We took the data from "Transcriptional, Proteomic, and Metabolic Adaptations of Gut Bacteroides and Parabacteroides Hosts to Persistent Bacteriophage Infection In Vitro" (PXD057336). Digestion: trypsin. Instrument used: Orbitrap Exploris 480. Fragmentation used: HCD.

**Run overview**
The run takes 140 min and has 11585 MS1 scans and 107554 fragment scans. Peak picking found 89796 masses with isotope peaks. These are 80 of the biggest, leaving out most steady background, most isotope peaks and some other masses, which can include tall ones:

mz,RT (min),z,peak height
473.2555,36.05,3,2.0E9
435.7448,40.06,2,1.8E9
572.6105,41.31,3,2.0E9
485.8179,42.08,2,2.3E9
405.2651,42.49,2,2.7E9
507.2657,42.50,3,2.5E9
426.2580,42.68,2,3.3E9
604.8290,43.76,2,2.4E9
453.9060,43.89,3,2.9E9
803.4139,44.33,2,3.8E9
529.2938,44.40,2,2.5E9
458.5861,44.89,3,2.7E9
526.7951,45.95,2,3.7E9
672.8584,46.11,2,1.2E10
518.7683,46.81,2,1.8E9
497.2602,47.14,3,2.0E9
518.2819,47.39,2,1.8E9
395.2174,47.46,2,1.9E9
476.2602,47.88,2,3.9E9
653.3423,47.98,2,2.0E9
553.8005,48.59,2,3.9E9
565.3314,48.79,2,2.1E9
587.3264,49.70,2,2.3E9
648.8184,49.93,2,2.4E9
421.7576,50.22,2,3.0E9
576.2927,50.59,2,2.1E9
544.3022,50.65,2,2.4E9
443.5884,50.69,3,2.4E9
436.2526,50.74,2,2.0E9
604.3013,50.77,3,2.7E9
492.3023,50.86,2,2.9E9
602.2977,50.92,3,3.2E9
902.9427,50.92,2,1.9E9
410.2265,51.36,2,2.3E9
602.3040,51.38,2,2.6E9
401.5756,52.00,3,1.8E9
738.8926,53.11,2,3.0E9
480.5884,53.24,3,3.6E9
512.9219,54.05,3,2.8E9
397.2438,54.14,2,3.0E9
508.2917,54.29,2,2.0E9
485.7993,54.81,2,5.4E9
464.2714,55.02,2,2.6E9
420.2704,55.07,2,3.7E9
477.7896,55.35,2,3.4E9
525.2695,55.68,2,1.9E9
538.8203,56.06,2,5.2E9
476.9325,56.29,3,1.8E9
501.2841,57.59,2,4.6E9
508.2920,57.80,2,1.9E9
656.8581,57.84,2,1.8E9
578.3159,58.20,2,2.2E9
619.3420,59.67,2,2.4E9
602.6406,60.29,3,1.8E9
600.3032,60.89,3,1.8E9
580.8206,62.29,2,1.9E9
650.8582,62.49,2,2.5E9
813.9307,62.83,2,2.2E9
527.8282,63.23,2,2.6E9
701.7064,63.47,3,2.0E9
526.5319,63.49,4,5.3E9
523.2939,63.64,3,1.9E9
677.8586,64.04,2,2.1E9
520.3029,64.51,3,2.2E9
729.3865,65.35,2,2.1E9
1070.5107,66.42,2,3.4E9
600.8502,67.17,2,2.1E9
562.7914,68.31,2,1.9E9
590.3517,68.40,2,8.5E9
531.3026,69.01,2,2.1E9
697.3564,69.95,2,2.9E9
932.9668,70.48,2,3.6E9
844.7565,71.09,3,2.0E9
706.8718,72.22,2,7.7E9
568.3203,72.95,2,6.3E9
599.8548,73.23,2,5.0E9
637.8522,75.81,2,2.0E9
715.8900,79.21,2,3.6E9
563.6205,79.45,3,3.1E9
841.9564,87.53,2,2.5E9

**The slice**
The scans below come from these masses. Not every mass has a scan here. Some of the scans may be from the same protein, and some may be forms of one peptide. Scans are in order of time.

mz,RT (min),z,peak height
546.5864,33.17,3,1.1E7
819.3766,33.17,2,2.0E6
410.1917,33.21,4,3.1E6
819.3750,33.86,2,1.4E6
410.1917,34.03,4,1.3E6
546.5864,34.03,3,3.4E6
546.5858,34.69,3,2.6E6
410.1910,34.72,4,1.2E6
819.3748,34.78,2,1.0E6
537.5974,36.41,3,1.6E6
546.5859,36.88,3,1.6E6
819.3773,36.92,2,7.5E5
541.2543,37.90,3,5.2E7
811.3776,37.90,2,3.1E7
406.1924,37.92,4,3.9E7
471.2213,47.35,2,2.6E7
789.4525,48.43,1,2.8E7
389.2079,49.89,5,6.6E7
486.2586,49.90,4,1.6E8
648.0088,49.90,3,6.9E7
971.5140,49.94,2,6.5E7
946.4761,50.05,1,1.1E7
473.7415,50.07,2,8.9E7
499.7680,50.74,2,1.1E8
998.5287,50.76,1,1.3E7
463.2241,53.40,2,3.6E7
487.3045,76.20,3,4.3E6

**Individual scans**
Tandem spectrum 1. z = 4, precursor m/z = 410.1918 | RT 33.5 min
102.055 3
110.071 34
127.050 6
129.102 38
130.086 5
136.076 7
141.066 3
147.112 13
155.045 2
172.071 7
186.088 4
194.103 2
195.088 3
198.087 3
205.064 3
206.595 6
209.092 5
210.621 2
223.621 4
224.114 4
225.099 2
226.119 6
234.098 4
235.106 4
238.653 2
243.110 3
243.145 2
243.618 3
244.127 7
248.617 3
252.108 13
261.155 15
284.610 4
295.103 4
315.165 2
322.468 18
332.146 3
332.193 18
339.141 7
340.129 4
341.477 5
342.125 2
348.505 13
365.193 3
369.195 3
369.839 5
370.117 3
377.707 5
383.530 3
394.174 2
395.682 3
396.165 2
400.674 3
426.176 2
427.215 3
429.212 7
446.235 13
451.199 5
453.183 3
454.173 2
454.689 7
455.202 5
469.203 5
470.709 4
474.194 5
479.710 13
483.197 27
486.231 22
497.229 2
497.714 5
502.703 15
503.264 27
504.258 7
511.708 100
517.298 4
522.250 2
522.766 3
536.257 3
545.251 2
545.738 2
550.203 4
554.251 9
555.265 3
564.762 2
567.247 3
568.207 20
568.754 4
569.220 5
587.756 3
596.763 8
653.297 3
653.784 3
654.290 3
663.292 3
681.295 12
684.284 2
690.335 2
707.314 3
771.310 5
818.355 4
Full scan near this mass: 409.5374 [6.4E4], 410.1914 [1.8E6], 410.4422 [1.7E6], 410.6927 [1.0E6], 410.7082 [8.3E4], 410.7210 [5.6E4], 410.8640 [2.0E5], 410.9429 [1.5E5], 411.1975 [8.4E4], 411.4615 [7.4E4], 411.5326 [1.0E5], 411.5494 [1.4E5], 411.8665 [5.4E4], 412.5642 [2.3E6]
Fragment annotation:
y1 147.112
y2 261.155
y3 332.193
y4 446.235
y4++ 223.621
y5 503.264
b3 252.108
b4 339.141
b5 396.165
b6 453.183
b7 568.207
b7++ 284.610
b8 681.295
b9 818.355
b10++ 483.197
b10+++ 322.468
b11++ 511.708
b11+++ 341.477
b13++ 596.763
b14++ 653.784
y1-H2O 129.102
y1-NH3 130.086
y2-H2O 243.145
y2-NH3 244.127
y3-NH3 315.165
y4-NH3 429.212
y5-NH3 486.231
y5-NH3++ 243.618
b3-H2O 234.098
b7-H2O 550.203
b8-H2O 663.292
b8-H2O++ 332.146
b9-H2O++ 400.674
b10-H2O++ 474.194
b11-H2O++ 502.703
b13-H2O++ 587.756
a3 224.114
a8 653.297
internal-GN 172.071
internal-NA 186.088
internal-GH 195.088
internal-M(+15.99)G 205.064
internal-HS 225.099
internal-GNA 243.110
internal-HM(+15.99)G 342.125
Imm-H 110.071
b14++ M+1 654.290
Likeliest peptide: GGHSGGDIHM(+15.99)GLGNANK
Reliability: almost certain
Alternatives: nothing close

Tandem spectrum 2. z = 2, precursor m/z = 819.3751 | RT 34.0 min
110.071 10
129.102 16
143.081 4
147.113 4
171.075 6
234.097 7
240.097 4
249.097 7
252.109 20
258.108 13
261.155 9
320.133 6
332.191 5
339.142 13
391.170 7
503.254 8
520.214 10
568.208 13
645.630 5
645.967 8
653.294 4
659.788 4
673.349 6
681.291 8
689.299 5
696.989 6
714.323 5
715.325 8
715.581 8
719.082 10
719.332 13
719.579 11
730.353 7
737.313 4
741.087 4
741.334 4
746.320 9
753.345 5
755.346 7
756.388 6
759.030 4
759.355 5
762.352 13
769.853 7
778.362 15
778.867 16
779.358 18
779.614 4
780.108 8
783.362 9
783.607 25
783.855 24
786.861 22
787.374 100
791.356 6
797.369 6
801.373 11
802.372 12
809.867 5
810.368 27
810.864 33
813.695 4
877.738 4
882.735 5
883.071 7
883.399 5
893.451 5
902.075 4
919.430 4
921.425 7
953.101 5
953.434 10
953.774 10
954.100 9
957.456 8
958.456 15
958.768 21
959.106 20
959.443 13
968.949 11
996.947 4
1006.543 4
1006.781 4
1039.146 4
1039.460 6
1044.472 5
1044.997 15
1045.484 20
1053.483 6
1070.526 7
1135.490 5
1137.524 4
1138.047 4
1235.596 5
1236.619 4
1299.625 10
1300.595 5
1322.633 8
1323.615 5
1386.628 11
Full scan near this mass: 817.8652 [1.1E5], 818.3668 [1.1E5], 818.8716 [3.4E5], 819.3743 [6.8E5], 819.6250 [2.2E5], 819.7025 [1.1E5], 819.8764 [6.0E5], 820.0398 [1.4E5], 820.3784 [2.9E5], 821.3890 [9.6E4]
The same neutral mass as scan 1, at another charge. Recurring here: that scan's b3, b4, b7, b8, y1, y2, y3 and y5.
Fragment annotation:
y1 147.113
y2 261.155
y3 332.191
y5 503.254
y9 957.456
y10 1070.526
y14 1386.628
y15++ 762.352
b3 252.109
b4 339.142
b7 568.208
b8 681.291
b12 1135.490
b15++ 689.299
b16++ 746.320
y1-H2O 129.102
y9-CH4SO 893.451
y10-CH4SO 1006.543
y14-CH4SO 1322.633
y15-CH4SO++ 730.353
y15-H2O++ 753.345
b3-H2O 234.097
b16-H2O++ 737.313
a8 653.294
prec-CH4SO++ 787.374
prec-H2O++ 810.368
prec-NH3++ 810.864
Imm-H 110.071
Likeliest peptide: GGHSGGDIHM(+15.99)GLGNANK
Reliability: almost certain
Alternatives: nothing close

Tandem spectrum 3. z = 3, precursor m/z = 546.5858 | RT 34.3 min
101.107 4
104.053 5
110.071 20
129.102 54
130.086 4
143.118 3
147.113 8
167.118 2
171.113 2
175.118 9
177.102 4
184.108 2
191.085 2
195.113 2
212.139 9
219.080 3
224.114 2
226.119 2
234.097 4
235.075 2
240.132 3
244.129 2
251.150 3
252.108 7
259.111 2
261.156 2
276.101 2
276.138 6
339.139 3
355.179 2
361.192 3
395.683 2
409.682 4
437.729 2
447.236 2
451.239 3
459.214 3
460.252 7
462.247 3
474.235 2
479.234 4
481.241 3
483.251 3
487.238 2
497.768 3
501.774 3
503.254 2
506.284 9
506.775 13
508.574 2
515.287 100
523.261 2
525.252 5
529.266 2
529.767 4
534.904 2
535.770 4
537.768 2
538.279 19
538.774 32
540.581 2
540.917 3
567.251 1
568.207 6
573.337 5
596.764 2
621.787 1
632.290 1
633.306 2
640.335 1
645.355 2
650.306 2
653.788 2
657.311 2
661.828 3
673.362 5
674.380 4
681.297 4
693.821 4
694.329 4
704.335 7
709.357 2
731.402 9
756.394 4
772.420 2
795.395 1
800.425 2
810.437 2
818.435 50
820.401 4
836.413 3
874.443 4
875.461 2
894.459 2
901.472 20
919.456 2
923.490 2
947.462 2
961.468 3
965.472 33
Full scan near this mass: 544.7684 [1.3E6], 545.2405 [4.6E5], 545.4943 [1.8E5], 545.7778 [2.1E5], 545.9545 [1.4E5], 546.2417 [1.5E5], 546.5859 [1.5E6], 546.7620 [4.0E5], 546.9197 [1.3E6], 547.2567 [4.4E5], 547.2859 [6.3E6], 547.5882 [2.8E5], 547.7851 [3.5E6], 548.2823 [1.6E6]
The same neutral mass as scan 2, at another charge and at about the same time. The peaks in common include that scan's b3, b4, b7, b8, y1, y2 and y5.
Fragment annotation:
y1 147.113
y2 261.156
y5 503.254
y7 673.362
y8 820.401
y9++ 479.234
y10++ 535.770
y12++ 621.787
y13++ 650.306
y14++ 693.821
y15+++ 508.574
b3 252.108
b4 339.139
b7 568.207
b8 681.297
b9++ 409.682
b13++ 596.764
b14++ 653.788
y1-H2O 129.102
y1-NH3 130.086
y2-NH3 244.129
y8-CH4SO 756.394
y9-CH4SO++ 447.236
y14-CH4SO++ 661.828
b3-H2O 234.097
a3 224.114
prec-CH4SO+++ 525.252
prec-H2O+++ 540.581
prec-NH3+++ 540.917
Imm-K 101.107
Imm-M 104.053
Imm-H 110.071
y14++ M+1 694.329
Likeliest peptide: GGHSGGDIHM(+15.99)GLGNANK
Reliability: almost certain
Alternatives: nothing close
Likely also present: KM(+15.99)SGTIGVER/2 at m/z 547.29, with y1 175.118, b2 276.138, y4 460.252, y5 573.337, y6 674.380, y7 731.402, y8 818.435, b9 919.456, y9 965.472

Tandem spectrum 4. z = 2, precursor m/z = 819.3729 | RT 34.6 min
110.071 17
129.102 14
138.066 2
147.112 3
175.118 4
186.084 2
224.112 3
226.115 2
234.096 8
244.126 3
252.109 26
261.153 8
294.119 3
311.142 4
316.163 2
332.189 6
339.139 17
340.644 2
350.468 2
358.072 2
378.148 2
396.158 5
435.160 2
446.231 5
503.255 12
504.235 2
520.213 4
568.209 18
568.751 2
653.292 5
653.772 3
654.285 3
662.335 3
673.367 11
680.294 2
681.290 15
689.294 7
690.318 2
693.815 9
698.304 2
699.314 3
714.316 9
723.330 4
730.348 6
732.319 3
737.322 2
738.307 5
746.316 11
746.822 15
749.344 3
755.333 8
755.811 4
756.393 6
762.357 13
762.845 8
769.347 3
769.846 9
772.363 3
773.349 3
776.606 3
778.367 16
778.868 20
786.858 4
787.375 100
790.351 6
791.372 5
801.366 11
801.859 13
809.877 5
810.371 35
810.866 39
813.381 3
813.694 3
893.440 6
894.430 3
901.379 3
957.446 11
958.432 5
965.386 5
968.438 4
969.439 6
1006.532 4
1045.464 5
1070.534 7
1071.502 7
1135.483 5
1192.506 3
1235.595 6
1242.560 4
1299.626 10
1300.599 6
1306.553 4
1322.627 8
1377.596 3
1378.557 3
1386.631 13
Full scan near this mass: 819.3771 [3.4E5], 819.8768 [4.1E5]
The same neutral mass as scan 3, at another charge and at about the same time. Recurring here: that scan's b4, b7, b8, y1, y2, y5, y7 and y14++.
Fragment annotation:
y1 147.112
y2 261.153
y3 332.189
y4 446.231
y5 503.255
y7 673.367
y9 957.446
y10 1070.534
y12 1242.560
y13 1299.626
y14 1386.631
y14++ 693.815
y15++ 762.357
b3 252.109
b4 339.139
b5 396.158
b7 568.209
b8 681.290
b10 965.386
b12 1135.483
b13 1192.506
b14 1306.553
b14++ 653.772
b15 1377.596
b15++ 689.294
b16++ 746.316
y1-H2O 129.102
y2-NH3 244.126
y8-CH4SO 756.393
y10-CH4SO 1006.532
y14-CH4SO 1322.627
y15-CH4SO++ 730.348
b3-H2O 234.096
b5-H2O 378.148
b10-CH4SO 901.379
b15-H2O++ 680.294
b16-H2O++ 737.322
a3 224.112
a4 311.142
a8 653.292
prec-CH4SO++ 787.375
prec-H2O++ 810.371
prec-NH3++ 810.866
internal-NA 186.084
Imm-H 110.071
b16++ M+1 746.822
Likeliest peptide: GGHSGGDIHM(+15.99)GLGNANK
Reliability: almost certain
Alternatives: nothing close

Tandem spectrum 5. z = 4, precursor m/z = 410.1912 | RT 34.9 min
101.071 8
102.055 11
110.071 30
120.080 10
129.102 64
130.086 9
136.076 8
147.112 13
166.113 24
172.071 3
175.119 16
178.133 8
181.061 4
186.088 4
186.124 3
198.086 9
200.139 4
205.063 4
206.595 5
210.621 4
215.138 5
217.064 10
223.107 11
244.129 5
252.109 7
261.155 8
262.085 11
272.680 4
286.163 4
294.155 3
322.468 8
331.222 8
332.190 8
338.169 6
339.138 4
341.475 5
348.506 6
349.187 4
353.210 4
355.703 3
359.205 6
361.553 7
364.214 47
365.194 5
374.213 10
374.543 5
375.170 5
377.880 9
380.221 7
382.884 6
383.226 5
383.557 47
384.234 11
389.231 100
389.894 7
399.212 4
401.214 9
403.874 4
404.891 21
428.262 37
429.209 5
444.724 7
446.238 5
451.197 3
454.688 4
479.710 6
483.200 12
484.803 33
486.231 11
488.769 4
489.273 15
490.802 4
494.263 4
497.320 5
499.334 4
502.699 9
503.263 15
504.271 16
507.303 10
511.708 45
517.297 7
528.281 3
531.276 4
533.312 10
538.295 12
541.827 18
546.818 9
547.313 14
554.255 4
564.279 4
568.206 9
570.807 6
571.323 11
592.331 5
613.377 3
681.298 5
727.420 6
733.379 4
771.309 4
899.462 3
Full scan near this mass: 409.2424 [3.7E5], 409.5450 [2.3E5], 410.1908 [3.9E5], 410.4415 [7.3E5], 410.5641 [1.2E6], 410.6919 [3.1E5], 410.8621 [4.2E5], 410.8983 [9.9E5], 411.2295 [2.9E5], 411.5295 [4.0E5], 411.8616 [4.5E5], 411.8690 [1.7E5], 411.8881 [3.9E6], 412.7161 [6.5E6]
Same neutral mass as scan 2, at another charge. Shared peaks include that scan's b3, b4, b7, b8, y1, y2, y3 and y5.
Fragment annotation:
y1 147.112
y2 261.155
y3 332.190
y4 446.238
y5 503.263
b3 252.109
b4 339.138
b7 568.206
b8 681.298
b10++ 483.200
b10+++ 322.468
b11++ 511.708
b11+++ 341.475
y1-H2O 129.102
y1-NH3 130.086
y2-NH3 244.129
y4-NH3 429.209
y5-NH3 486.231
b11-H2O++ 502.699
Imm-H 110.071
Likeliest peptide: GGHSGGDIHM(+15.99)GLGNANK
Reliability: almost certain
Alternatives: nothing close

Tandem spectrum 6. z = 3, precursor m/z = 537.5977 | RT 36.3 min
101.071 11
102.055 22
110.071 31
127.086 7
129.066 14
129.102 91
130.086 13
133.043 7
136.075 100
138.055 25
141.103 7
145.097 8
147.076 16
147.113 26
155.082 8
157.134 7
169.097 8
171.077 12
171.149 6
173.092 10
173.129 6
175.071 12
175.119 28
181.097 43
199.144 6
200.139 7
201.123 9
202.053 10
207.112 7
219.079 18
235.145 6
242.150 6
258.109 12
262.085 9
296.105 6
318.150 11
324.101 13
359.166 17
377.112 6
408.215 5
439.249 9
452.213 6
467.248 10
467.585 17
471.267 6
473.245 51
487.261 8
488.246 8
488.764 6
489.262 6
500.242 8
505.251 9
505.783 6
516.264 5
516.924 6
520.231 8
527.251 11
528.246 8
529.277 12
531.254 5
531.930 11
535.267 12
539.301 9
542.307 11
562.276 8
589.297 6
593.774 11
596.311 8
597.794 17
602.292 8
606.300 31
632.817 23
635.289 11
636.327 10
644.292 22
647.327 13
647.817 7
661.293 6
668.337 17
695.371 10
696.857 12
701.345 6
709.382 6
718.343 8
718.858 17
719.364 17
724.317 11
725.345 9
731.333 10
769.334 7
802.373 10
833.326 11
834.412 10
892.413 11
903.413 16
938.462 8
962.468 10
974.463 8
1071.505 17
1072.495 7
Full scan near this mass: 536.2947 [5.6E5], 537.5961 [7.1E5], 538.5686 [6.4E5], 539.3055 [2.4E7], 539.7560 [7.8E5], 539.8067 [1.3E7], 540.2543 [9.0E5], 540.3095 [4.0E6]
Fragment annotation:
y1 175.119
y4 535.267
y5 606.300
y7 834.412
y8 962.468
y10++ 589.297
y11++ 632.817
y12++ 668.337
y13++ 718.858
b2 175.071
b9 892.413
y4-CH4SO 471.267
y5-CH4SO 542.307
b3-H2O 258.109
a2 147.076
prec-CH4SO+++ 516.264
prec-NH3+++ 531.930
Imm-Q 101.071
y13++ M+1 719.364
Likeliest peptide: SSTASSKQDIANM(+15.99)VR
Reliability: almost certain
Alternatives: nothing close

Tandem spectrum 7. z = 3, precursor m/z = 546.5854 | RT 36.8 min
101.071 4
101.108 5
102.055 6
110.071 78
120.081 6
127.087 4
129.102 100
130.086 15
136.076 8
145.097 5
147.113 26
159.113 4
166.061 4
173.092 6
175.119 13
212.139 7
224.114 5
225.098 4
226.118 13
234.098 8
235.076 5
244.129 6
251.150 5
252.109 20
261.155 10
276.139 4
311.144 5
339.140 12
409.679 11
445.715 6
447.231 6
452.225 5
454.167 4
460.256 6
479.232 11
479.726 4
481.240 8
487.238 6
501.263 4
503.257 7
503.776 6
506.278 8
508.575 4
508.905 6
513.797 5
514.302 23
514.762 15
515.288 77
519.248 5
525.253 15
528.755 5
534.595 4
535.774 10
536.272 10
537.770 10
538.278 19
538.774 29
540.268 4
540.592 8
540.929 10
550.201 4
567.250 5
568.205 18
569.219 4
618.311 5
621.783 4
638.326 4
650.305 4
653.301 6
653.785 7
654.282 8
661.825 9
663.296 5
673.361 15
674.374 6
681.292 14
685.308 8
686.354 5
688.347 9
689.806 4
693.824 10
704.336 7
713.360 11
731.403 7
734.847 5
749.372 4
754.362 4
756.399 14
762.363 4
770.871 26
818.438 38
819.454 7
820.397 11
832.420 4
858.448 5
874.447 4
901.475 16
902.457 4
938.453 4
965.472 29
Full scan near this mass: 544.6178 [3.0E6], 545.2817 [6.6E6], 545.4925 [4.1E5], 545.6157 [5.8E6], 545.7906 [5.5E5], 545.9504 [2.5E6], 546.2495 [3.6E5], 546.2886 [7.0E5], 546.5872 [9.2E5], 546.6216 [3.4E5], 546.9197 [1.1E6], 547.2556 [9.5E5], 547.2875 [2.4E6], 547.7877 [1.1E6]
The same precursor as scan 3, but 3 min later. Shared peaks include scan 3's y5, y7, y8, y9++, y10++, y13++, y14++ and y15+++.
Fragment annotation:
y1 147.113
y2 261.155
y5 503.257
y7 673.361
y8 820.397
y9++ 479.232
y10++ 535.774
y13++ 650.305
y14++ 693.824
y15+++ 508.575
b3 252.109
b4 339.140
b7 568.205
b8 681.292
b9++ 409.679
b14++ 653.785
y1-H2O 129.102
y1-NH3 130.086
y2-NH3 244.129
y8-CH4SO 756.399
y9-CH4SO++ 447.231
y10-CH4SO++ 503.776
y13-CH4SO++ 618.311
y14-CH4SO++ 661.825
y14-NH3++ 685.308
b3-H2O 234.098
b7-H2O 550.201
a3 224.114
a4 311.144
a8 653.301
prec-CH4SO+++ 525.253
Imm-K 101.108
Imm-H 110.071
y15+++ M+1 508.905
y10++ M+1 536.272
b14++ M+1 654.282
Likeliest peptide: GGHSGGDIHM(+15.99)GLGNANK
Reliability: almost certain
Alternatives: nothing close

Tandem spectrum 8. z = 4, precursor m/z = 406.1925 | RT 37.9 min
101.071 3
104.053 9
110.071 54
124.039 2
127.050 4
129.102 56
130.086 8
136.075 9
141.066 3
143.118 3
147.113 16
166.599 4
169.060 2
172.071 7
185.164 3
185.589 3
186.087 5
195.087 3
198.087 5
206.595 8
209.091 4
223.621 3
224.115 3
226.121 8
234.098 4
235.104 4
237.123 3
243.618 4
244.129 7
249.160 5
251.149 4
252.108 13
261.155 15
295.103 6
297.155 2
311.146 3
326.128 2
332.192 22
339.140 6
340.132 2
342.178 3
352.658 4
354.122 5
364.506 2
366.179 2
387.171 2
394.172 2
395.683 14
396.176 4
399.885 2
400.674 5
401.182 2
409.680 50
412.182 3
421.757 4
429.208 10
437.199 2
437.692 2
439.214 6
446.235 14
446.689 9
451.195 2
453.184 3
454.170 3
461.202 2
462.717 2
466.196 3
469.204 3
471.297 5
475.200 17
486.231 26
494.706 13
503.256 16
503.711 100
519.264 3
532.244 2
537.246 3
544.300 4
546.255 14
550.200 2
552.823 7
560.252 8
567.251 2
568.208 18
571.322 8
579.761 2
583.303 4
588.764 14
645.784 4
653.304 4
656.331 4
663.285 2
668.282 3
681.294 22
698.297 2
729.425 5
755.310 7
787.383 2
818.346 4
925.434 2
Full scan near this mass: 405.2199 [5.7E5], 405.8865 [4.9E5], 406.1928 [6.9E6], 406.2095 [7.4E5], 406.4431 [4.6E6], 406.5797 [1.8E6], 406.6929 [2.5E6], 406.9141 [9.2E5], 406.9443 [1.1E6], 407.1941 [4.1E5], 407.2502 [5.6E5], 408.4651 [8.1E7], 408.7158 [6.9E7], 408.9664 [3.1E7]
Against scan 4, this peptide measures about 15.99 Da lighter. Recurring here: scan 4's b4, b7, b8, y1, y2, y3, y4 and y5. Shifted by that mass, divided by the ion's charge: scan 4's b14++ to 645.784.
Fragment annotation:
y1 147.113
y2 261.155
y3 332.192
y3++ 166.599
y4 446.235
y4++ 223.621
y5 503.256
b3 252.108
b4 339.140
b6 453.184
b7 568.208
b8 681.294
b9 818.346
b9++ 409.680
b10++ 475.200
b11++ 503.711
b12++ 560.252
b13++ 588.764
b14++ 645.784
y1-H2O 129.102
y1-NH3 130.086
y2-NH3 244.129
y4-NH3 429.208
y5-NH3 486.231
y5-NH3++ 243.618
y7-NH3 656.331
y8-NH3 787.383
y9-NH3++ 462.717
y10-NH3++ 519.264
b3-H2O 234.098
b7-H2O 550.200
b8-H2O 663.285
b9-H2O++ 400.674
b10-H2O++ 466.196
b11-H2O++ 494.706
b13-H2O++ 579.761
a3 224.115
a4 311.146
internal-GN 172.071
internal-NA 186.087
internal-GH 195.087
internal-IH 251.149
internal-HMG 326.128
internal-GLGN 342.178
internal-DIH 366.179
internal-IHMG 439.214
Imm-M 104.053
Imm-H 110.071
Likeliest peptide: GGHSGGDIHMGLGNANK
Reliability: almost certain
Alternatives: nothing close

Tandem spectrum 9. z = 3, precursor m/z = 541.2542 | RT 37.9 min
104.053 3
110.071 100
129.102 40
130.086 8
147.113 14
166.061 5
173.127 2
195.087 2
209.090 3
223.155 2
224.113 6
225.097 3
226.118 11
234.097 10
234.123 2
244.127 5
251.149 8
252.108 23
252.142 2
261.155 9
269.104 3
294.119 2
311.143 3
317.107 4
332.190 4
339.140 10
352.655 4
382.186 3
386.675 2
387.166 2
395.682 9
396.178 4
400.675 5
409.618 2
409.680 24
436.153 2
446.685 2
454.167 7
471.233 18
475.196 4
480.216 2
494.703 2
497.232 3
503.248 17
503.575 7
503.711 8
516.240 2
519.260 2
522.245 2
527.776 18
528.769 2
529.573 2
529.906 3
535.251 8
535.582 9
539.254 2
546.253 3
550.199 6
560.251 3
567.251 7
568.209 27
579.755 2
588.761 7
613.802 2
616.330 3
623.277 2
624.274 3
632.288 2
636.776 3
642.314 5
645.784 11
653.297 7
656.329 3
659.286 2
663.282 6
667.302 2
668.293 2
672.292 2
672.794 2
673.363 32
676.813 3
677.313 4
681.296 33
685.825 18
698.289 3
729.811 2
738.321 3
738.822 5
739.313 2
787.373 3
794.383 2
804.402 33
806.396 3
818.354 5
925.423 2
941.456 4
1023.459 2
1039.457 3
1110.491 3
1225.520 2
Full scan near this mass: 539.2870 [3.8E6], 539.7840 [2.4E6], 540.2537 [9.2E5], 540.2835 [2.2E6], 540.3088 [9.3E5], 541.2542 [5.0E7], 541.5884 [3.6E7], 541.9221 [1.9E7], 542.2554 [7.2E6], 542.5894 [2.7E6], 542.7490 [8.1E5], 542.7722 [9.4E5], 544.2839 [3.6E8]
Same neutral mass as scan 8, in a different charge state and at about the same time. Shared peaks include that scan's b11++, b12++, b13++, b14++, y1, y2, y3 and y5.
Fragment annotation:
y1 147.113
y2 261.155
y3 332.190
y5 503.248
y6 616.330
y7 673.363
y8 804.402
y9 941.456
y9++ 471.233
y10++ 527.776
y12++ 613.802
y13++ 642.314
y14++ 685.825
y16+++ 522.245
b3 252.108
b4 339.140
b7 568.209
b8 681.296
b9 818.354
b9++ 409.680
b10++ 475.196
b11++ 503.711
b12++ 560.251
b13++ 588.761
b14++ 645.784
b16++ 738.321
y1-H2O 129.102
y1-NH3 130.086
y2-NH3 244.127
y7-NH3 656.329
y8-NH3 787.373
y10-NH3++ 519.260
y14-H2O++ 676.813
y14-NH3++ 677.313
b3-H2O 234.097
b7-H2O 550.199
b8-H2O 663.282
b9-H2O++ 400.675
b11-H2O++ 494.703
b13-H2O++ 579.755
b14-H2O++ 636.776
b15-H2O++ 672.292
b15-NH3++ 672.794
b16-NH3++ 729.811
a3 224.113
a4 311.143
a8 653.297
prec-H2O+++ 535.251
prec-NH3+++ 535.582
internal-GH 195.087
internal-IH-CO 223.155
internal-HS 225.097
internal-IH 251.149
internal-HM 269.104
internal-SGGD 317.107
Imm-M 104.053
Imm-H 110.071
Likeliest peptide: GGHSGGDIHMGLGNANK
Reliability: almost certain
Alternatives: nothing close

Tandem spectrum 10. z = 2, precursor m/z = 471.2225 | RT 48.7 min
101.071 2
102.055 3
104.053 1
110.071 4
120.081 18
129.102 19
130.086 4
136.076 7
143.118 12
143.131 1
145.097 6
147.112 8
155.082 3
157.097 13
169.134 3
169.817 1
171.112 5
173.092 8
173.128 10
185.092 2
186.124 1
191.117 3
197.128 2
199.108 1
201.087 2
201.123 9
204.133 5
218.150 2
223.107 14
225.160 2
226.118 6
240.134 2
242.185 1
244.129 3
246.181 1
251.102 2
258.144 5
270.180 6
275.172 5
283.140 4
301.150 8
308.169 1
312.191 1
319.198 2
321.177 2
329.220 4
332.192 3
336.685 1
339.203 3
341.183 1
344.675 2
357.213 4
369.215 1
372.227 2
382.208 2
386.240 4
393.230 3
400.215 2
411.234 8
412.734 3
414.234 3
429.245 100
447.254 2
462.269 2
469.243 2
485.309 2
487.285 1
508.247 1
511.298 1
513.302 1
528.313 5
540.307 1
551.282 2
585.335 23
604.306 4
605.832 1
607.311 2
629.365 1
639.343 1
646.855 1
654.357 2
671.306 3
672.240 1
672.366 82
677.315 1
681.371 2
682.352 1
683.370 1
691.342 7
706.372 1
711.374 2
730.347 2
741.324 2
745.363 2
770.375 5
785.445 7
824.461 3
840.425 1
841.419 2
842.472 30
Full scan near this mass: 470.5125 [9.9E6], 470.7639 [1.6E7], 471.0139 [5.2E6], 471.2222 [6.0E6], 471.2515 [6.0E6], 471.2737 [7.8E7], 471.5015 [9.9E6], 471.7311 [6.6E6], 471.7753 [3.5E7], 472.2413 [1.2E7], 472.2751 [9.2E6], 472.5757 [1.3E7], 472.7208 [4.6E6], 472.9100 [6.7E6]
Fragment annotation:
y1 147.112
y2 218.150
y3 275.172
y4 332.192
y7 741.324
b2 201.123
y1-H2O 129.102
y1-NH3 130.086
y3-NH3 258.144
a2 173.128
Imm-M 104.053
Imm-F 120.081
Likeliest peptide: TVFDM(+15.99)GGAK
Reliability: highly likely
Alternatives: nothing close
Likely also present: VGISGVPGAGK/2 at m/z 471.27, with b2 157.097, y2 204.133, b3 270.180, b4 357.213, b5 414.234, y5 429.245, b6 513.302, y6 528.313, y7 585.335, y8 672.366, y10 842.472

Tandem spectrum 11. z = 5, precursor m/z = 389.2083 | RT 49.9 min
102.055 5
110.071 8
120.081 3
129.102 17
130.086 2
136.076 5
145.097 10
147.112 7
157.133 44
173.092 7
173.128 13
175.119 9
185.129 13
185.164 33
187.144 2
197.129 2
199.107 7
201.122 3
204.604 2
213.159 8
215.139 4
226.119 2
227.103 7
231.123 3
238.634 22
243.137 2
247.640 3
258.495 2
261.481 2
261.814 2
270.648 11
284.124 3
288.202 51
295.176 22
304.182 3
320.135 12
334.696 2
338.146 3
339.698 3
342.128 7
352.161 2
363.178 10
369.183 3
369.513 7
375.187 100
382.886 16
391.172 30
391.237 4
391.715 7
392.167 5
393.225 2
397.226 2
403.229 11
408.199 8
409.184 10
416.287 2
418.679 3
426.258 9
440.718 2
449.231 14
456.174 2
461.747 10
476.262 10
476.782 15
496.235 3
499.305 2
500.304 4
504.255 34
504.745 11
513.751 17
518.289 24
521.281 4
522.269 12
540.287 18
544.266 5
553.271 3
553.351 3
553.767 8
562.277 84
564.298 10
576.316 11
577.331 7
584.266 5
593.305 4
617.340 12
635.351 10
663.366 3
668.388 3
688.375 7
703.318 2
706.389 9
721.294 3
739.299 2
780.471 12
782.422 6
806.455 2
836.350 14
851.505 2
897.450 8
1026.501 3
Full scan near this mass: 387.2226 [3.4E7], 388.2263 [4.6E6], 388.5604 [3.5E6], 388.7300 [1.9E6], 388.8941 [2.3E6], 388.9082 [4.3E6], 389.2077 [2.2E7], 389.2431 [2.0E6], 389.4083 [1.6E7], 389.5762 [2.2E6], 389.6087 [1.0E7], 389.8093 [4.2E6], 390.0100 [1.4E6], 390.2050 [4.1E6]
Fragment annotation:
y1 175.119
y2 288.202
y3 403.229
y4 540.287
y4++ 270.648
y5 668.388
y5++ 334.696
y6 782.422
y6++ 391.715
y6+++ 261.481
y7 897.450
y7++ 449.231
y8 1026.501
y8++ 513.751
y9++ 562.277
y9+++ 375.187
b3 338.146
b4 409.184
b5 522.269
b6 635.351
b7 706.389
y7-NH3++ 440.718
y8-H2O++ 504.745
y9-H2O++ 553.271
y9-NH3++ 553.767
b3-H2O 320.135
b4-H2O 391.172
b5-H2O 504.255
b6-H2O 617.340
b7-H2O 688.375
a1 102.055
a2 173.092
internal-AI-CO 157.133
internal-AI 185.129
internal-PE-CO 199.107
internal-PE 227.103
internal-PED 342.128
internal-AHAI 393.225
internal-PEDN 456.174
internal-PEDNK 584.266
Imm-H 110.071
Likeliest peptide: EAHAIIAIPEDNKHDLR
Reliability: almost certain
Alternatives: nothing close
Likely also present: VITAGGIHGVIK/3 at m/z 388.91, with y1 147.112, b2 213.159, y4 416.287, y8 780.471, b9 806.455, y9 851.505

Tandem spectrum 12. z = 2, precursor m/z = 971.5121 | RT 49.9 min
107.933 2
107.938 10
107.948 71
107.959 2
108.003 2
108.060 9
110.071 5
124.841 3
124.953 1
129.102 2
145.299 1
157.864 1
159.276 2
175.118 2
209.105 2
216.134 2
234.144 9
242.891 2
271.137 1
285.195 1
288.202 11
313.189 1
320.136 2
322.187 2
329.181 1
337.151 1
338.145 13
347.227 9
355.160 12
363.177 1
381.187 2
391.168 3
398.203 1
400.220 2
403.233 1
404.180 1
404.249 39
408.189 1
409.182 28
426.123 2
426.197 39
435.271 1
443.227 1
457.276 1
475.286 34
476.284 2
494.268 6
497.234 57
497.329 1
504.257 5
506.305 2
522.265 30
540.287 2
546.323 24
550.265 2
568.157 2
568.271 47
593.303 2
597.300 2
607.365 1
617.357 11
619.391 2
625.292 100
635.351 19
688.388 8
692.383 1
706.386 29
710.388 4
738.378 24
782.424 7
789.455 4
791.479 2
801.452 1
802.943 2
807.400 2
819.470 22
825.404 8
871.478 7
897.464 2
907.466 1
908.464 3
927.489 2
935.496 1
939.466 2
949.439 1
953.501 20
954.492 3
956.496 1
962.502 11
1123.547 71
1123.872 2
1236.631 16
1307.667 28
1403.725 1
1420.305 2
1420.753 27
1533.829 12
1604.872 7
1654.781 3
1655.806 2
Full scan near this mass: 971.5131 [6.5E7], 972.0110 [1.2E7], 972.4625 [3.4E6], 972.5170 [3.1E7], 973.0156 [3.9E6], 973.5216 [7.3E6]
Same neutral mass as scan 11, at another charge and at about the same time. The peaks in common include that scan's b5, b6, b7, y1, y2, y3, y4 and y6.
Fragment annotation:
y1 175.118
y2 288.202
y3 403.233
y4 540.287
y6 782.424
y9 1123.547
y10 1236.631
y11 1307.667
y12 1420.753
y13 1533.829
y14 1604.872
y14++ 802.943
b3 338.145
b4 409.182
b5 522.265
b6 635.351
b7 706.386
b8 819.470
y12-NH3 1403.725
b3-H2O 320.136
b4-H2O 391.168
b5-H2O 504.257
b8-H2O 801.452
a4 381.187
a5 494.268
a8 791.479
prec-H2O++ 962.502
internal-HAI 322.187
internal-HAII 435.271
Imm-H 110.071
Likeliest peptide: EAHAIIAIPEDNKHDLR
Reliability: almost certain
Alternatives: nothing close

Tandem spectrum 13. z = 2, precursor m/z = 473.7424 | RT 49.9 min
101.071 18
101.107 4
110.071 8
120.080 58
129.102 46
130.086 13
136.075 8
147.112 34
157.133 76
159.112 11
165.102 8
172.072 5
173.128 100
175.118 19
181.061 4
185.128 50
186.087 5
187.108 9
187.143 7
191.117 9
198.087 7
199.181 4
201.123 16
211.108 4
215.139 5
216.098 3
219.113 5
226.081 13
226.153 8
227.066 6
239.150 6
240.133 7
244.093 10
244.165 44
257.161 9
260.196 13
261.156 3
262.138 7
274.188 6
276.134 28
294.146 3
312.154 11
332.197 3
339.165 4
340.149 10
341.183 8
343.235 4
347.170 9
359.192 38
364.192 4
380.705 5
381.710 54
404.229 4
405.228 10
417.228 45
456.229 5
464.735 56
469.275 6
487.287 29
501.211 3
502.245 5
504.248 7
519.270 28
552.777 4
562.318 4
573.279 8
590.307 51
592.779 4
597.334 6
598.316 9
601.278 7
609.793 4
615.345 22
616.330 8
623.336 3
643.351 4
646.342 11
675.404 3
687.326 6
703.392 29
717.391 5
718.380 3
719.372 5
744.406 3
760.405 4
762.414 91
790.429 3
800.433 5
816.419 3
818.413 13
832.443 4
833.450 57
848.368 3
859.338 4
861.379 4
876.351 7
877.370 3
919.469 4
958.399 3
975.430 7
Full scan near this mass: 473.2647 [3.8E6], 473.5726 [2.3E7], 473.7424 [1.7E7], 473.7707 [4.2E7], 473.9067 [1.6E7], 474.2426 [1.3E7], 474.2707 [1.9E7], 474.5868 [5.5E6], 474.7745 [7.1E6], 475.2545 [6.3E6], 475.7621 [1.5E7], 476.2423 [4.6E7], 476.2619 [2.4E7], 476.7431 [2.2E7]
Fragment annotation:
y1 175.118
y2 274.188
y3 405.228
y4 519.270
y5 590.307
y6 703.392
y7 818.413
b2 244.093
y2-NH3 257.161
y4-NH3 502.245
y5-NH3 573.279
b2-H2O 226.081
b2-NH3 227.066
b3-H2O 339.165
b3-NH3 340.149
a1 101.071
a2 216.098
prec-H2O++ 464.735
Likeliest peptide: QDIANMVR
Reliability: almost certain
Alternatives: nothing close

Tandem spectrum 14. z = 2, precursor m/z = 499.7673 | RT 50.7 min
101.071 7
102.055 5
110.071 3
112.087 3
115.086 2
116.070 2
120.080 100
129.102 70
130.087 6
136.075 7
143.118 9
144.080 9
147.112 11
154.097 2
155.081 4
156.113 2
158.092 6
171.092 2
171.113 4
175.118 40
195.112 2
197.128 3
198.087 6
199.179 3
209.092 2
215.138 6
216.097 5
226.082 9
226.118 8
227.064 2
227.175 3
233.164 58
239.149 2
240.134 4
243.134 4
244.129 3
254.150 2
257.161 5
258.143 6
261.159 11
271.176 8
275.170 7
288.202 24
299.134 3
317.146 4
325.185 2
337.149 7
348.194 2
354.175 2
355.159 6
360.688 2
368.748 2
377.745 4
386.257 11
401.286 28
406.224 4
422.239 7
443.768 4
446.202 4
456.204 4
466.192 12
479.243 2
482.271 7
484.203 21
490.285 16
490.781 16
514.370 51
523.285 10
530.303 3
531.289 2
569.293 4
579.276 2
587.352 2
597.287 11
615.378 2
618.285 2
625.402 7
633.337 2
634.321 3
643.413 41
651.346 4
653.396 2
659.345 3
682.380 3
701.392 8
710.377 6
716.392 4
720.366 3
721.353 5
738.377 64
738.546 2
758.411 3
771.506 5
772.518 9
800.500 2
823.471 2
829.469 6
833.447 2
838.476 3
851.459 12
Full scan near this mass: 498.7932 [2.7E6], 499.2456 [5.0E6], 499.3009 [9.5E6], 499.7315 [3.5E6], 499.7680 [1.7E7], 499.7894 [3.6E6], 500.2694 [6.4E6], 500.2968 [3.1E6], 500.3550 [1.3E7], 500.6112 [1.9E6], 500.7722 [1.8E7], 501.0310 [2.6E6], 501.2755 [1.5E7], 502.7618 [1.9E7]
Fragment annotation:
y1 147.112
y2 275.170
y3 422.239
y4 523.285
y5 651.346
y6 738.377
y7 851.459
b2 261.159
b3 348.194
y1-H2O 129.102
y1-NH3 130.087
y2-H2O 257.161
y2-NH3 258.143
y5-H2O 633.337
y5-NH3 634.321
y6-H2O 720.366
y6-NH3 721.353
y6-H2O++ 360.688
y7-H2O 833.447
a2 233.164
internal-SQT-H2O 299.134
internal-SQT 317.146
Imm-Q 101.071
Imm-F 120.080
Likeliest peptide: FLSQTFQK
Reliability: almost certain
Alternatives: nothing close

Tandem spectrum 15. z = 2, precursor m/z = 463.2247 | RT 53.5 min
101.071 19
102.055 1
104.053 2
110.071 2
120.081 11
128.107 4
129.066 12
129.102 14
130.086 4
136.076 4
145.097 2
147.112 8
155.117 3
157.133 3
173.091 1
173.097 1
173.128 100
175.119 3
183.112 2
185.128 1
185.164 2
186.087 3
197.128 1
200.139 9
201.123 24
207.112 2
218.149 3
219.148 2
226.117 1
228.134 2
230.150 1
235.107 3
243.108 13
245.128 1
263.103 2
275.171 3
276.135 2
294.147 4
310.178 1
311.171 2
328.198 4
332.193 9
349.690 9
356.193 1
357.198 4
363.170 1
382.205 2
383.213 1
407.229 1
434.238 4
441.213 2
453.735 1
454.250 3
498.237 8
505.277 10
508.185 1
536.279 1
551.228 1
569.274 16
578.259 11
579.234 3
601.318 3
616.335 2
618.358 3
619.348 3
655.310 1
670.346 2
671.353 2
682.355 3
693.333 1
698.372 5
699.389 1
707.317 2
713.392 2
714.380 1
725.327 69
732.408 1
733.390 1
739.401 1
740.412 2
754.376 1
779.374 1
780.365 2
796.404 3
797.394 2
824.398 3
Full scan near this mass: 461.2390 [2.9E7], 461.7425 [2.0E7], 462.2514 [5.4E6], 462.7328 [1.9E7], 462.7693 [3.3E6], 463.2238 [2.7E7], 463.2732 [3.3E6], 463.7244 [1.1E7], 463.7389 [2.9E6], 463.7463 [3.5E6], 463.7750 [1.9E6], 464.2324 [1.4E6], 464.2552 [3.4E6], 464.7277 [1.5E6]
Against scan 10, this peptide measures about 16.00 Da lighter. Shared peaks include that scan's b2, y1, y2, y3 and y4. Shifted by that mass: scan 10's y7 to 725.327.
Fragment annotation:
y1 147.112
y2 218.149
y3 275.171
y4 332.193
y6 578.259
y7 725.327
y7++ 363.170
y8 824.398
b2 201.123
y1-H2O 129.102
y1-NH3 130.086
y2-H2O 200.139
y7-H2O 707.317
b2-H2O 183.112
a2 173.128
internal-GGA 186.087
internal-FD-CO 235.107
internal-FD 263.103
Imm-M 104.053
Imm-F 120.081
Likeliest peptide: TVFDMGGAK
Reliability: almost certain
Alternatives: nothing close
Likely also present: GANIAGFM(+15.99)K/2 at m/z 462.73, with b2 129.066, b3 243.108, y2 294.147, b4 356.193, y3 441.213, y4 498.237, y5 569.274, y6 682.355, y7 796.404

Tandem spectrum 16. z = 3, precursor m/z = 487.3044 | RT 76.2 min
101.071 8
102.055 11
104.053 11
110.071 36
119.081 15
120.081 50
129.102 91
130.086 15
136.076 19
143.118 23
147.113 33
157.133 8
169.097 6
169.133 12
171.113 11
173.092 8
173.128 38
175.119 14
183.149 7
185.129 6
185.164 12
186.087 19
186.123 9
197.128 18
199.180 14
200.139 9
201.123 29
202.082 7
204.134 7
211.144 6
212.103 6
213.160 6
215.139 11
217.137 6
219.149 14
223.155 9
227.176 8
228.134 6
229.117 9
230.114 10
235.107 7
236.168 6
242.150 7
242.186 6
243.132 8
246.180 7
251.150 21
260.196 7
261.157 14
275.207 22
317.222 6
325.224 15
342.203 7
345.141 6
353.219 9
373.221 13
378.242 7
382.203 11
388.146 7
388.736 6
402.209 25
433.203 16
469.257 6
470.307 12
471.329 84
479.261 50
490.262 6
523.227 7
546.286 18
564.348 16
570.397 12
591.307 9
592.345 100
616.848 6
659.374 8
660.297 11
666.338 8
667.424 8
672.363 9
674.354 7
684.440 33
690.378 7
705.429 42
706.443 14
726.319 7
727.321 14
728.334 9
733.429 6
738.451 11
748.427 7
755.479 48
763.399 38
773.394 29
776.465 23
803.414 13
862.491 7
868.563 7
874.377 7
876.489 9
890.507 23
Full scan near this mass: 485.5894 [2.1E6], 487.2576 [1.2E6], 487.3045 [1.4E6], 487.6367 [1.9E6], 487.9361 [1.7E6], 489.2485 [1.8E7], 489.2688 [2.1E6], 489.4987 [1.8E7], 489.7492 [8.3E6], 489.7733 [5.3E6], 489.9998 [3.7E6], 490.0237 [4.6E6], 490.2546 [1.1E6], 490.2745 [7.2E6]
Fragment annotation:
y1 147.113
y2 275.207
y4 471.329
y4++ 236.168
y5 570.397
y6 684.440
y7 755.479
y7++ 378.242
y8 868.563
b2 251.150
b4 479.261
b5 592.345
b6 705.429
b6++ 353.219
b7 776.465
b7++ 388.736
b8 890.507
y1-H2O 129.102
y1-NH3 130.086
y7-NH3 738.451
a2 223.155
a5 564.348
internal-PVK 325.224
internal-LLD 342.203
Imm-H 110.071
Likeliest peptide: HLLDILANVPVKK
Reliability: almost certain
Alternatives: nothing close

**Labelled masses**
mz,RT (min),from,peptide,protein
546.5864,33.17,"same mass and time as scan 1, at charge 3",GGHSGGDIHM(+15.99)GLGNANK,Cytosol non-specific dipeptidase (A0A414L7X5)
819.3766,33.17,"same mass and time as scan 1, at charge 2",GGHSGGDIHM(+15.99)GLGNANK,Cytosol non-specific dipeptidase (A0A414L7X5)
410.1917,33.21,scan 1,GGHSGGDIHM(+15.99)GLGNANK,Cytosol non-specific dipeptidase (A0A414L7X5)
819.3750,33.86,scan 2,GGHSGGDIHM(+15.99)GLGNANK,Cytosol non-specific dipeptidase (A0A414L7X5)
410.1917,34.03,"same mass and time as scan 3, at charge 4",GGHSGGDIHM(+15.99)GLGNANK,Cytosol non-specific dipeptidase (A0A414L7X5)
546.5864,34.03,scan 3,GGHSGGDIHM(+15.99)GLGNANK,Cytosol non-specific dipeptidase (A0A414L7X5)
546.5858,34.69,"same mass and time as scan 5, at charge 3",GGHSGGDIHM(+15.99)GLGNANK,Cytosol non-specific dipeptidase (A0A414L7X5)
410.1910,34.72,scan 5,GGHSGGDIHM(+15.99)GLGNANK,Cytosol non-specific dipeptidase (A0A414L7X5)
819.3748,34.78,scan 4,GGHSGGDIHM(+15.99)GLGNANK,Cytosol non-specific dipeptidase (A0A414L7X5)
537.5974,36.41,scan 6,SSTASSKQDIANM(+15.99)VR,Cytosol non-specific dipeptidase (A0A414L7X5)
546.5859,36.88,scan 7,GGHSGGDIHM(+15.99)GLGNANK,Cytosol non-specific dipeptidase (A0A414L7X5)
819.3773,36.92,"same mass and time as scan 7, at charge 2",GGHSGGDIHM(+15.99)GLGNANK,Cytosol non-specific dipeptidase (A0A414L7X5)
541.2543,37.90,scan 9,GGHSGGDIHMGLGNANK,Cytosol non-specific dipeptidase (A0A414L7X5)
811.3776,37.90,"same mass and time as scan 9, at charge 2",GGHSGGDIHMGLGNANK,Cytosol non-specific dipeptidase (A0A414L7X5)
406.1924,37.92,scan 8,GGHSGGDIHMGLGNANK,Cytosol non-specific dipeptidase (A0A414L7X5)
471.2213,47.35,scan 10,TVFDM(+15.99)GGAK,Cytosol non-specific dipeptidase (A0A414L7X5)
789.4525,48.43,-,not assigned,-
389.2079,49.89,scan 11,EAHAIIAIPEDNKHDLR,Cytosol non-specific dipeptidase (A0A414L7X5)
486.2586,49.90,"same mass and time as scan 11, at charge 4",EAHAIIAIPEDNKHDLR,Cytosol non-specific dipeptidase (A0A414L7X5)
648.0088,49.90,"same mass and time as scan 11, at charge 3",EAHAIIAIPEDNKHDLR,Cytosol non-specific dipeptidase (A0A414L7X5)
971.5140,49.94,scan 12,EAHAIIAIPEDNKHDLR,Cytosol non-specific dipeptidase (A0A414L7X5)
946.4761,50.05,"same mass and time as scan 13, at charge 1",QDIANMVR,Cytosol non-specific dipeptidase (A0A414L7X5)
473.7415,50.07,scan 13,QDIANMVR,Cytosol non-specific dipeptidase (A0A414L7X5)
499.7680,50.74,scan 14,FLSQTFQK,Cytosol non-specific dipeptidase (A0A414L7X5)
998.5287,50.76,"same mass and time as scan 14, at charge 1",FLSQTFQK,Cytosol non-specific dipeptidase (A0A414L7X5)
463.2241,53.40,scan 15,TVFDMGGAK,Cytosol non-specific dipeptidase (A0A414L7X5)
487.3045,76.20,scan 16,HLLDILANVPVKK,Cytosol non-specific dipeptidase (A0A414L7X5)

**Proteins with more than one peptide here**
- Scans 1, 2, 3, 4, 5, 6, 7, 8, 9, 10, 11, 12, 13, 14, 15 and 16: 7 peptides of Cytosol non-specific dipeptidase (DW712_14580, A0A414L7X5, Bacteroides intestinalis). These scans cover residues 212-228, 233-240, 260-276, 366-389 and 474-486 of its 486 residues.